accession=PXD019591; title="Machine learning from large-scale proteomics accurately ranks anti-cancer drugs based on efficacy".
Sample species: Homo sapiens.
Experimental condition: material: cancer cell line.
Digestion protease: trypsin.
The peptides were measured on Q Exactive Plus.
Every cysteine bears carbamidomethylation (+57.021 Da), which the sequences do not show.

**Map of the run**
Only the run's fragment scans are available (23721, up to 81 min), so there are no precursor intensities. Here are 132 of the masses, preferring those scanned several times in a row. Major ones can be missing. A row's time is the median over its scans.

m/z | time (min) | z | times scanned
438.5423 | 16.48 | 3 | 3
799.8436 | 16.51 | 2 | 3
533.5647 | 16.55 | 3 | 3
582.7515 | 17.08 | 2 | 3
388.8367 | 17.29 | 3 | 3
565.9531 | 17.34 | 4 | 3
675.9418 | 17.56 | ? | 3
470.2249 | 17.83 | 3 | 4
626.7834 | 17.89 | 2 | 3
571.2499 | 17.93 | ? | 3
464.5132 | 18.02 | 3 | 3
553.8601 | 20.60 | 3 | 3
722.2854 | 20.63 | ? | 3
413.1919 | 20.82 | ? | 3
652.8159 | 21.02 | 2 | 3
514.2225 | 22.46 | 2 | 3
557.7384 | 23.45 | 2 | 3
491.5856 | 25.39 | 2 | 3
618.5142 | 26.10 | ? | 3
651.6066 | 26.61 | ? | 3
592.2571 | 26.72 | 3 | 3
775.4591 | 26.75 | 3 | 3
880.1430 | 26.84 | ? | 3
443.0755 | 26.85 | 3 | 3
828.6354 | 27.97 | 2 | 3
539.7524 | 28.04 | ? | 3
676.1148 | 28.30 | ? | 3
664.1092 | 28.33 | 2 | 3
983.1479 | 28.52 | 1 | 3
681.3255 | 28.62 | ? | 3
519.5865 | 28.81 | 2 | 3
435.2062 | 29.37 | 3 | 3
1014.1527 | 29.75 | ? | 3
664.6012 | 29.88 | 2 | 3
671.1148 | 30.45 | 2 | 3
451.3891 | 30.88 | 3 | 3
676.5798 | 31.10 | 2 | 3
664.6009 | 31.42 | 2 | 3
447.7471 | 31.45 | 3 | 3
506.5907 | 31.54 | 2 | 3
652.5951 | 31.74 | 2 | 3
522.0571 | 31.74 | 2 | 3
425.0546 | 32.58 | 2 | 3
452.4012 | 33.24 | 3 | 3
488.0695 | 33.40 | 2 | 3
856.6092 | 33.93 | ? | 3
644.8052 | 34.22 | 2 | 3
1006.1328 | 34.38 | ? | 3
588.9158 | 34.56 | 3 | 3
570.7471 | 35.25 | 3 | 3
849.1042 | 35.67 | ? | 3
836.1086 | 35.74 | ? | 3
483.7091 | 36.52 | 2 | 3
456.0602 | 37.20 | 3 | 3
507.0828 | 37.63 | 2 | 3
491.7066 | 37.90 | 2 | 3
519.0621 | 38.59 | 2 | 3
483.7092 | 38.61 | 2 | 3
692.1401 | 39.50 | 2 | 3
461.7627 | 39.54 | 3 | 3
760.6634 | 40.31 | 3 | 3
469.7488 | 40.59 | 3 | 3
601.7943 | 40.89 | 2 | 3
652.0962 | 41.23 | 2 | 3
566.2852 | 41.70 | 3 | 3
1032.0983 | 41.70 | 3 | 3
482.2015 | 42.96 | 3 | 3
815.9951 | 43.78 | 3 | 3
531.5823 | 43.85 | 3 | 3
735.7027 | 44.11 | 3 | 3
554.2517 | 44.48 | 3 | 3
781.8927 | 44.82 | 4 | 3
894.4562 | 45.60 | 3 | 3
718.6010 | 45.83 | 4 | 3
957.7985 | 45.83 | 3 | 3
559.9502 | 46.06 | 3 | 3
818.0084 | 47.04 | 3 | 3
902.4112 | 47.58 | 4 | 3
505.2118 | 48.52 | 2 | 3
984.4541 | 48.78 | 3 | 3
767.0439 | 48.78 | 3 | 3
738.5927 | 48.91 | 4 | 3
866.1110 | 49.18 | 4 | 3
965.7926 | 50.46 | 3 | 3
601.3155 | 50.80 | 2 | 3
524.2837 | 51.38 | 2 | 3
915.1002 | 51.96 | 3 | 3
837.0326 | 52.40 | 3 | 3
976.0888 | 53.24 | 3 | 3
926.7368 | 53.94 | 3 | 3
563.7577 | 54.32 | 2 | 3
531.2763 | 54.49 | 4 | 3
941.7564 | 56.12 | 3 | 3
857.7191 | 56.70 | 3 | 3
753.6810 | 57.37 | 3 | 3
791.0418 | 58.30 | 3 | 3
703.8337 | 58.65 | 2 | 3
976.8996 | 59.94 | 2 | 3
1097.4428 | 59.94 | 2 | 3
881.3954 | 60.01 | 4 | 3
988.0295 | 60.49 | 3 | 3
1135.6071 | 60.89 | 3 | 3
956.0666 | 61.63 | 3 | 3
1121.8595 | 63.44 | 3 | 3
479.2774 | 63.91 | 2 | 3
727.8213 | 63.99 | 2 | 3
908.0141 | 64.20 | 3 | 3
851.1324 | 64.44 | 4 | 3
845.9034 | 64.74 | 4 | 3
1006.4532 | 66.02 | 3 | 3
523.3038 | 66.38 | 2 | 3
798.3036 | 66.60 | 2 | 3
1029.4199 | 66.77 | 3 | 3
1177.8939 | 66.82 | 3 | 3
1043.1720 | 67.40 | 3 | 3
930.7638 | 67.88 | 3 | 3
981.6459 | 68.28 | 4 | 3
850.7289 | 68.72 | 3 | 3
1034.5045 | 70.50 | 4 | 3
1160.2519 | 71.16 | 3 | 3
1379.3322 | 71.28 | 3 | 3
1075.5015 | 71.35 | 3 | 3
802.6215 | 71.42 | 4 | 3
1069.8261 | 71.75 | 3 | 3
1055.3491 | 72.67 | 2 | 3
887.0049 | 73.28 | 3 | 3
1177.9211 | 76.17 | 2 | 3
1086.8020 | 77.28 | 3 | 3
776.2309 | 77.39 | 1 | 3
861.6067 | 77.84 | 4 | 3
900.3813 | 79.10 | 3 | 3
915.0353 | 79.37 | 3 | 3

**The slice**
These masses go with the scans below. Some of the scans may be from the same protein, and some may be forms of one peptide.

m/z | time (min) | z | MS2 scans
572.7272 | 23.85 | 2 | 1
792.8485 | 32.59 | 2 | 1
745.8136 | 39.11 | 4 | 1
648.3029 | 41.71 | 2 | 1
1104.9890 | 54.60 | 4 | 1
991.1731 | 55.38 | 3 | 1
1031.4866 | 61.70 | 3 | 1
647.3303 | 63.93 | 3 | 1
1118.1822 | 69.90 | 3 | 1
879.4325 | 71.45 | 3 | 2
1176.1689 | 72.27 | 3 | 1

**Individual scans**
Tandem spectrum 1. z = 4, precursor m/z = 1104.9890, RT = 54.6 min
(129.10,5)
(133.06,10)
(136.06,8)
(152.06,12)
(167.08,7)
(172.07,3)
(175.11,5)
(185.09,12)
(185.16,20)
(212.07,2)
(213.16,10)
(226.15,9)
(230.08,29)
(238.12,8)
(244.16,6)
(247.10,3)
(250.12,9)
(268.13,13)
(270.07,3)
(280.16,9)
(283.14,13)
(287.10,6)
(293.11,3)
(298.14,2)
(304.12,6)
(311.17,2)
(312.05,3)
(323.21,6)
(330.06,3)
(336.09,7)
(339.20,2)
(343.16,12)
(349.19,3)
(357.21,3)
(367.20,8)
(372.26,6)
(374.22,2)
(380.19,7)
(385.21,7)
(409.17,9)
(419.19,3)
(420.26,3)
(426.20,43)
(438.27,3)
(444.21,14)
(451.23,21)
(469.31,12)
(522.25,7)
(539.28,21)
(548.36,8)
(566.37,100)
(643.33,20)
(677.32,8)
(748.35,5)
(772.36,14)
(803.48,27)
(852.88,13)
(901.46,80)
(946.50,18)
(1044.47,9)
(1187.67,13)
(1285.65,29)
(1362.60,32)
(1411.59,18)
What it could be:
#1 VLPS(ph)ISLS(ph)PGPQPPKS(ph)PGPHSEEEDEAEPSTVPGT(ph)PPPKK (confidence 20%)
#2 VLPSIS(ph)LS(ph)PGPQPPKS(ph)PGPHSEEEDEAEPSTVPGT(ph)PPPKK (confidence 15%)
#3 VLPS(ph)ISLS(ph)PGPQPPKSPGPHS(ph)EEEDEAEPSTVPGT(ph)PPPKK (confidence 5%)
Protein: Cell cycle checkpoint control protein RAD9A (RAD9A, Q99638), if the peptide is right
Explained peaks under the best match:
129.10,y(1)-H2O
167.08,internal-PS-H2O
185.09,internal-PS
185.16,a(2)
213.16,b(2)
298.14,internal-AEP
323.21,internal-PPK
336.09,internal-PGT(ph)
372.26,y(3)
380.19,internal-PGPQ
385.21,internal-PSTV
420.26,internal-PPPK
451.23,y(8)^2
469.31,y(4)
539.28,internal-PSTVPG
566.37,y(5)
643.33,y(12)^2
677.32,b(6)
803.48,y(8)-H3PO4
901.46,y(8)
1187.67,y(12)-H3PO4
1285.65,y(12)

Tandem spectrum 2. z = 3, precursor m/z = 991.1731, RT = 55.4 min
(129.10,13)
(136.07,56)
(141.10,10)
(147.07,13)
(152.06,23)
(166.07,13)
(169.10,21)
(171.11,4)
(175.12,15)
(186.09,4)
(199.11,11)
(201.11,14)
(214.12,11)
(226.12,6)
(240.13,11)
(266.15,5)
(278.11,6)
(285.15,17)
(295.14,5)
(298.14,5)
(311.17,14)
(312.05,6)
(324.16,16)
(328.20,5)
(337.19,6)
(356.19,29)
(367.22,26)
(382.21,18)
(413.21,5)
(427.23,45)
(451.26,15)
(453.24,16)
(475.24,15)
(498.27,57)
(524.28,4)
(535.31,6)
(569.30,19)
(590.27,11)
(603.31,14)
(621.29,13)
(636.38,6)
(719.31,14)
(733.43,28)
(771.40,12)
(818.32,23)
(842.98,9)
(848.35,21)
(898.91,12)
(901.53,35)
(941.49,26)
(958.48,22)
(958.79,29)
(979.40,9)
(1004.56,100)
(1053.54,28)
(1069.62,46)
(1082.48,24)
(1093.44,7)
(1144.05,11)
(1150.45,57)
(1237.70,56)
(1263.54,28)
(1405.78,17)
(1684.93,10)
What it could be:
#1 AAAAAAAAPAEPPEPLS(ph)PAPAPAPAPPGPLPR (confidence 90%)
Protein: SH3 and multiple ankyrin repeat domains protein 3 (SHANK3, Q9BYB0)
Explained peaks:
141.10,internal-AP-CO
169.10,internal-AP
175.12,y(1)
214.12,b(3)
240.13,internal-AAP
266.15,internal-PAP
285.15,b(4)
298.14,internal-PAE
311.17,internal-AAAP
324.16,internal-EPP
328.20,a(5)
337.19,internal-PAPA
356.19,b(5)
367.22,y(7)^2
427.23,b(6)
451.26,y(9)^2
498.27,b(7)
535.31,y(11)^2
569.30,b(8)
621.29,internal-PAEPPE
636.38,y(6)
733.43,y(7)
842.98,y(18)-H3PO4^2
901.53,y(9)
1004.56,y(21)-H3PO4^2
1053.54,y(21)^2
1069.62,y(11)
1237.70,y(13)
1405.78,y(15)

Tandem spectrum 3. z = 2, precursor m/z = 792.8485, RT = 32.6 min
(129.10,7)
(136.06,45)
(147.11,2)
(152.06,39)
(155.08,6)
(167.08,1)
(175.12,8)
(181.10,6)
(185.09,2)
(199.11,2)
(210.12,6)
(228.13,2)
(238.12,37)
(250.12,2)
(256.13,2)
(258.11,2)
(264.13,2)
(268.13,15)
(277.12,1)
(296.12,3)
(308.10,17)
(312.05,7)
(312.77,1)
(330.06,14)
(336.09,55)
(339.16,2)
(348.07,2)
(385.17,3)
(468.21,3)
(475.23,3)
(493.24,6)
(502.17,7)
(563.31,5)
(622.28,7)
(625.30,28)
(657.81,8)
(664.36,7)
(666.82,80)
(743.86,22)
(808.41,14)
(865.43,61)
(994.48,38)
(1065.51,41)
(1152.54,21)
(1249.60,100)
What it could be:
#1 PGT(ph)PSAEGGSTSSTLR (confidence 99%)
Protein: General transcription factor IIF subunit 1 (GTF2F1, P35269)
Explained peaks:
155.08,b(2)
167.08,internal-PS-H2O
175.12,y(1)
185.09,internal-PS
238.12,b(3)-H3PO4
256.13,internal-PSA
258.11,internal-AEG
308.10,a(3)
336.09,b(3)
385.17,internal-PSAE
493.24,b(6)-H3PO4
502.17,b(5)-H2O
563.31,y(5)
622.28,b(7)-H3PO4
625.30,y(13)^2
664.36,y(6)
666.82,y(14)-H3PO4^2
743.86,prec-H3PO4^2
808.41,y(8)
865.43,y(9)
994.48,y(10)
1065.51,y(11)
1152.54,y(12)
1249.60,y(13)

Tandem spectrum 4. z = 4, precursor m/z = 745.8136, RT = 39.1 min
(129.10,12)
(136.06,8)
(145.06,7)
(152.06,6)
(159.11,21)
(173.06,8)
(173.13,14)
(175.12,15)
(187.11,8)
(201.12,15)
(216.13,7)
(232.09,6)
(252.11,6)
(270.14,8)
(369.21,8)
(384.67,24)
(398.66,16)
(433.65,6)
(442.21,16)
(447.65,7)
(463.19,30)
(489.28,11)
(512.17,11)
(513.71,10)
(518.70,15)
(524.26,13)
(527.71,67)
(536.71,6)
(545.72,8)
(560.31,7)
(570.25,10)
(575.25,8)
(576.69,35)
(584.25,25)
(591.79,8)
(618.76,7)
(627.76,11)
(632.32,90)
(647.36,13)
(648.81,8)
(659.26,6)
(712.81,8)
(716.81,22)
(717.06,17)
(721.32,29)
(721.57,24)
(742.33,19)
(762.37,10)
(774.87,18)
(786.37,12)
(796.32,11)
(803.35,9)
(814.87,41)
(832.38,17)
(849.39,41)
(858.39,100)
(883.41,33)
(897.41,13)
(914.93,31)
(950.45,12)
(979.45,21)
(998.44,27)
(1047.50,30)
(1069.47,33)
What it could be:
#1 DGSS(ph)KSDHEELSGSSTNLADHNPSSWR (confidence 35%)
#2 DGS(ph)SKSDHEELSGSSTNLADHNPSSWR (confidence 30%)
#3 DGSSKS(ph)DHEELSGSSTNLADHNPSSWR (confidence 30%)
Protein: Homeobox protein Meis2 (MEIS2, O14770)
Explained peaks under the best match:
145.06,a(2)
173.06,b(2)
173.13,internal-LS-CO
175.12,y(1)
201.12,internal-LS
232.09,a(3)
252.11,internal-HN
398.66,b(8)-H3PO4^2
442.21,y(7)^2
447.65,b(8)^2
463.19,b(9)-H3PO4^2
512.17,b(9)^2
527.71,b(10)-H3PO4^2
576.69,b(10)^2
584.25,b(11)-H3PO4^2
591.79,y(10)^2
627.76,b(12)-H3PO4^2
632.32,y(5)
648.81,y(11)^2
659.26,b(7)-H3PO4
721.32,prec-H3PO4^4
721.57,prec-H3PO4^4 isotope
786.37,y(14)^2
796.32,b(8)-H3PO4
814.87,y(15)^2
849.39,y(16)-H2O^2
858.39,y(16)^2
883.41,y(7)
914.93,y(17)^2
979.45,y(18)^2
998.44,y(8)
1069.47,y(9)

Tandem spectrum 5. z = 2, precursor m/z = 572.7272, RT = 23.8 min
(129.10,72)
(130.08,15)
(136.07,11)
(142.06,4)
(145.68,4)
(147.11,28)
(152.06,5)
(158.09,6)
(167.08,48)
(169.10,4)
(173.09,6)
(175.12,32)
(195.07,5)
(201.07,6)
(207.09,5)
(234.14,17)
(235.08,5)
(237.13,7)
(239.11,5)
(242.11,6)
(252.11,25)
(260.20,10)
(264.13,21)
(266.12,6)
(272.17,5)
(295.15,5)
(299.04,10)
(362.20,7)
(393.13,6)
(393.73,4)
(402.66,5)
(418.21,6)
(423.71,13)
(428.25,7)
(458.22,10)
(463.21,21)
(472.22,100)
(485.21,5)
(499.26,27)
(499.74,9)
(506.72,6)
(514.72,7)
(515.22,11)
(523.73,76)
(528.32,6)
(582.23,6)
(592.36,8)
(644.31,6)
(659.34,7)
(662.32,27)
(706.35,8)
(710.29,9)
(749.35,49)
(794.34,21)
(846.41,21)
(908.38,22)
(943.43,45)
What it could be:
#1 MS(ph)PSYHQSK (confidence 99%)
Protein: Vacuolar protein sorting-associated protein 8 homolog (VPS8, Q8N3P4)
Explained peaks:
129.10,y(1)-H2O
130.08,y(1)-NH3
147.11,y(1)
201.07,b(2)-H3PO4
234.14,y(2)
299.04,b(2)
362.20,y(3)
423.71,y(7)^2
458.22,y(8)-H3PO4^2
485.21,internal-PSYH
499.26,y(4)
523.73,prec-H3PO4^2
644.31,y(5)-H2O
662.32,y(5)
749.35,y(6)
846.41,y(7)

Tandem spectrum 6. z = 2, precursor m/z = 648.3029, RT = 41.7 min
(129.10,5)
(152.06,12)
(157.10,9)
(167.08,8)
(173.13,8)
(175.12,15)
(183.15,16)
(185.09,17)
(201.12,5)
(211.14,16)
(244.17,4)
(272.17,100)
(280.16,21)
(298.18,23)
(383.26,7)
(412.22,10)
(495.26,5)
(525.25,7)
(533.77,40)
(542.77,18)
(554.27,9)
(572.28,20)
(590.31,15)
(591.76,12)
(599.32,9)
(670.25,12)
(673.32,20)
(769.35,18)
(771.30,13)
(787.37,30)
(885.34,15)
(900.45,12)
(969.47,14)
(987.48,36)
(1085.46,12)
What it could be:
#1 LPSLNTGSSS(ph)PR (confidence 85%)
#2 LPSLNTGS(ph)SSPR (confidence 5%)
#3 LPSLNTGSS(ph)SPR (confidence 5%)
Protein: TRAF-type zinc finger domain-containing protein 1 (TRAFD1, O14545)
Explained peaks under the best match:
157.10,internal-PS-CO
167.08,internal-PS-H2O
173.13,internal-SL-CO
175.12,y(1)
183.15,a(2)
185.09,internal-PS
201.12,internal-SL
211.14,b(2)
272.17,y(2)
280.16,b(3)-H2O
298.18,b(3)
412.22,internal-PSLN
542.77,y(11)-H3PO4^2
572.28,y(6)-H3PO4
591.76,y(11)^2
599.32,prec-H3PO4^2
670.25,y(6)
673.32,y(7)-H3PO4
771.30,y(7)
787.37,y(8)-H3PO4
885.34,y(8)
900.45,y(9)-H3PO4
987.48,y(10)-H3PO4
1085.46,y(10)

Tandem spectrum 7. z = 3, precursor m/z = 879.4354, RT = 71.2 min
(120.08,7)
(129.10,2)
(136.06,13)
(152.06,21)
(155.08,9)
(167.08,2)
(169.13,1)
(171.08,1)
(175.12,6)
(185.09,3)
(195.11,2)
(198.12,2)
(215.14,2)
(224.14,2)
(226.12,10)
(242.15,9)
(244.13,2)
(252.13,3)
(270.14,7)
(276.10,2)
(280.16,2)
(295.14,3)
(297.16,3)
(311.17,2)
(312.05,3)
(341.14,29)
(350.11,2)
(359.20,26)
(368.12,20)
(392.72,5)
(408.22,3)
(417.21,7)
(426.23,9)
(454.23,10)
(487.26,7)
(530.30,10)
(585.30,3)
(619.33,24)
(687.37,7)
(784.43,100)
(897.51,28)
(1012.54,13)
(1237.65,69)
What it could be:
#1 S(ph)TVFLSVGAIEGSAPGADLPSLQPSR (confidence 75%)
#2 ST(ph)VFLSVGAIEGSAPGADLPSLQPSR (confidence 15%)
Protein: SH3 and multiple ankyrin repeat domains protein 3 (SHANK3, Q9BYB0)
Explained peaks under the best match:
120.08,Imm-F
155.08,internal-PG
167.08,internal-PS-H2O
171.08,b(2)-H3PO4
175.12,y(1)
185.09,internal-PS
198.12,internal-QP-CO
226.12,internal-QP
242.15,internal-LQ
244.13,internal-SVG
270.14,b(3)-H3PO4
297.16,internal-APGA
341.14,internal-PGAD
350.11,b(3)-H2O
359.20,y(3)
368.12,b(3)
392.72,y(7)^2
417.21,b(4)-H3PO4
426.23,internal-PSLQ
454.23,internal-PGADL
487.26,y(4)
530.30,b(5)-H3PO4
619.33,y(12)^2
687.37,y(6)
784.43,y(7)
897.51,y(8)
1012.54,y(9)
1237.65,y(12)

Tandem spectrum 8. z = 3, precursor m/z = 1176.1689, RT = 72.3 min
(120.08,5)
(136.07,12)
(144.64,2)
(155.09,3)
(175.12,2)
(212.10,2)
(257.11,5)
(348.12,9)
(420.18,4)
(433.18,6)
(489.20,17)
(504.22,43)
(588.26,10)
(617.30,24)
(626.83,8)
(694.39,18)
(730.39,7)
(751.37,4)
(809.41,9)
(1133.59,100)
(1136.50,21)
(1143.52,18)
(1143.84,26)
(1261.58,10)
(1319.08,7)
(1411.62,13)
What it could be:
#1 (ac)-VDYSVWDHIEVS(ph)DDEDETHPNIDTASLFR (confidence 50%)
#2 (ac)-VDYSVWDHIEVSDDEDET(ph)HPNIDTASLFR (confidence 30%)
#3 (ac)-VDYS(ph)VWDHIEVSDDEDETHPNIDTASLFR (confidence 5%)
Protein: Hsp90 co-chaperone Cdc37 (CDC37, Q16543)
Explained peaks under the best match:
120.08,Imm-F
136.07,Imm-Y
175.12,y(1)
212.10,internal-PN
257.11,b(2)
420.18,b(3)
489.20,b(4)-H2O
588.26,b(5)-H2O
626.83,y(11)-H2O^2
694.39,y(6)
809.41,y(7)
1133.59,y(10)
1136.50,y(20)-H3PO4^2
1143.52,prec-H3PO4^3
1261.58,y(22)-H3PO4^2
1319.08,y(23)-H3PO4^2

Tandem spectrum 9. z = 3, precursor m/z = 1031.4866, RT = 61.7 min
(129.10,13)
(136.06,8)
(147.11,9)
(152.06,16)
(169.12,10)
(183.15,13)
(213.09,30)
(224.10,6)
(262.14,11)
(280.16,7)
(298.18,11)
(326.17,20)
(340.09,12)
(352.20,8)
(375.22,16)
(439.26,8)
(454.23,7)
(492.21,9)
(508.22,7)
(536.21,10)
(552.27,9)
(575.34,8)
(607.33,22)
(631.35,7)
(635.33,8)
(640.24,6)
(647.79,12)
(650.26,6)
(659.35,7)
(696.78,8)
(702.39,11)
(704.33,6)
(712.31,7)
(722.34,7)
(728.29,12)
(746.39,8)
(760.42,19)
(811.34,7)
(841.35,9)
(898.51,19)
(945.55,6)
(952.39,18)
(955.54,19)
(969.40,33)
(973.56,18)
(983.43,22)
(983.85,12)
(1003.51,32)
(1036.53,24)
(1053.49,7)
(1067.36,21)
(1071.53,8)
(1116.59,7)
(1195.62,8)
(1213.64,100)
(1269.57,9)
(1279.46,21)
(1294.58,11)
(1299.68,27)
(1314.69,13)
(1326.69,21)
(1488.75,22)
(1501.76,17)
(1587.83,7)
What it could be:
#1 SAT(ph)PVNCEQPDILVSSTPINEGQTVLDK (confidence 50%)
#2 S(ph)ATPVNCEQPDILVSSTPINEGQTVLDK (confidence 45%)
Protein: TATA element modulatory factor (TMF1, P82094)
Explained peaks under the best match:
129.10,y(1)-H2O
147.11,y(1)
213.09,internal-PD
262.14,y(2)
326.17,internal-PDI
340.09,b(3)
375.22,y(3)
439.26,internal-PDIL
454.23,internal-QPDI
508.22,a(5)
536.21,b(5)
552.27,b(6)-H3PO4
575.34,y(5)
607.33,y(11)^2
650.26,b(6)
712.31,b(7)-H3PO4
760.42,y(7)
841.35,b(8)-H3PO4
969.40,b(9)-H3PO4
1003.51,y(9)
1116.59,y(10)
1195.62,y(11)-H2O
1213.64,y(11)
1279.46,b(11)
1294.58,b(12)-H3PO4
1314.69,y(12)
1488.75,y(14)
1587.83,y(15)

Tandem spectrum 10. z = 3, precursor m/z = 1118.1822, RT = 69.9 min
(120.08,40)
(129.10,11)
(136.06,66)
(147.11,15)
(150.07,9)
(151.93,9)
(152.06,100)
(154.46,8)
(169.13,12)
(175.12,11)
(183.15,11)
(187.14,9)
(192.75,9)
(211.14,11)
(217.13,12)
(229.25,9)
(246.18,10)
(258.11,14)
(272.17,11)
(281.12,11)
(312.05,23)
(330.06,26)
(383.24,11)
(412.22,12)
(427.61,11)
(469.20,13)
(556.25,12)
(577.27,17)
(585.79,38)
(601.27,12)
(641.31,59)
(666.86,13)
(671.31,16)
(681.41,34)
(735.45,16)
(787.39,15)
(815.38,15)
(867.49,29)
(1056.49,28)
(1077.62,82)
What it could be:
#1 FPSNLEVEAS(ph)PQASSAEVNAS(ph)PLWNLAHVK (confidence 50%)
#2 FPSNLEVEASPQAS(ph)SAEVNAS(ph)PLWNLAHVK (confidence 10%)
#3 FPSNLEVEASPQASS(ph)AEVNAS(ph)PLWNLAHVK (confidence 10%)
#4 FPSNLEVEAS(ph)PQAS(ph)SAEVNASPLWNLAHVK (confidence 5%)
Protein: STAGA complex 65 subunit gamma (SUPT7L, O94864), if the peptide is right
Explained peaks under the best match:
120.08,Imm-F
129.10,y(1)-H2O
147.11,y(1)
217.13,a(2)
246.18,y(2)
383.24,y(3)
412.22,internal-PSNL
671.31,b(6)-NH3
681.41,y(6)
787.39,b(7)
867.49,y(7)
1056.49,b(10)-H3PO4
1077.62,y(9)

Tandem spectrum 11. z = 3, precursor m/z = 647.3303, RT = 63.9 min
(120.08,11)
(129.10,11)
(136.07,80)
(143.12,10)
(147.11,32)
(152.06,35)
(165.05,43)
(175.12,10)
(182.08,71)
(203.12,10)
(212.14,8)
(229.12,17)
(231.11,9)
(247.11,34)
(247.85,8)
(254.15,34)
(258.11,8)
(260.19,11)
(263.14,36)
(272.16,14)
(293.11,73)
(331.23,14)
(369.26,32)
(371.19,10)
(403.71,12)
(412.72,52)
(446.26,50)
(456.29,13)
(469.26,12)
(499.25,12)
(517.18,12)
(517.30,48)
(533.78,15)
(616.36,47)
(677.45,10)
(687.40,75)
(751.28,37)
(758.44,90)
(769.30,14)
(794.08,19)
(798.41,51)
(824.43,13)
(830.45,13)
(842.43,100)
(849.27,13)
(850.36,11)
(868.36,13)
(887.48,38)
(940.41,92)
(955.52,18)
What it could be:
#1 RVLSTS(ph)TDLEAAVADALK (confidence 45%)
#2 RVLST(ph)STDLEAAVADALK (confidence 30%)
#3 RVLS(ph)TSTDLEAAVADALK (confidence 10%)
#4 RVLSTST(ph)DLEAAVADALK (confidence 10%)
Protein: CLIP-associating protein 1 (CLASP1, Q7Z460)
Explained peaks under the best match:
120.08,b(2)-NH3^2
129.10,y(1)-H2O
147.11,y(1)
229.12,internal-DL
258.11,internal-ADA
260.19,y(2)
331.23,y(3)
369.26,b(3)
371.19,internal-EAAV
446.26,y(4)
456.29,b(4)
517.30,y(5)
616.36,y(6)
687.40,y(7)
758.44,y(8)
842.43,b(8)-H3PO4
887.48,y(9)
940.41,b(8)
955.52,b(9)-H3PO4

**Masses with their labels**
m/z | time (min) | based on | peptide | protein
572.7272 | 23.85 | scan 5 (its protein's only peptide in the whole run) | MS(ph)PSYHQSK | VPS8 (rests on one peptide)
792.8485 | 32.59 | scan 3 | PGT(ph)PSAEGGSTSSTLR | GTF2F1
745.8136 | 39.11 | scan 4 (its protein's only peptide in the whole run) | DGSS(ph)KSDHEELSGSSTNLADHNPSSWR (site uncertain) | MEIS2 (rests on one peptide)
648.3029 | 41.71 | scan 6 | LPSLNTGSSS(ph)PR (site uncertain) | TRAFD1
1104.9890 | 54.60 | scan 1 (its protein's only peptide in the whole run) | VLPS(ph)ISLS(ph)PGPQPPKS(ph)PGPHSEEEDEAEPSTVPGT(ph)PPPKK (only a guess) | RAD9A, if the peptide is right (rests on one peptide)
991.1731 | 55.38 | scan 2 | AAAAAAAAPAEPPEPLS(ph)PAPAPAPAPPGPLPR | SHANK3
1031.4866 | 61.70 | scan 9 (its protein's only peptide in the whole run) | SAT(ph)PVNCEQPDILVSSTPINEGQTVLDK (site uncertain) | TMF1 (rests on one peptide)
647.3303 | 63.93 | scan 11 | RVLSTS(ph)TDLEAAVADALK (site uncertain) | CLASP1
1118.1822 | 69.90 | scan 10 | FPSNLEVEAS(ph)PQASSAEVNAS(ph)PLWNLAHVK (uncertain) | SUPT7L, if the peptide is right
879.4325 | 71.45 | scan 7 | S(ph)TVFLSVGAIEGSAPGADLPSLQPSR (site uncertain) | SHANK3
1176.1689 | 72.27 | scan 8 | (ac)-VDYSVWDHIEVS(ph)DDEDETHPNIDTASLFR (site uncertain) | CDC37

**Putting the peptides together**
- Scans 2 and 7: 2 peptides of SH3 and multiple ankyrin repeat domains protein 3 (SHANK3, Q9BYB0). These scans cover residues 6-37 and 1101-1126 of its 1806 residues.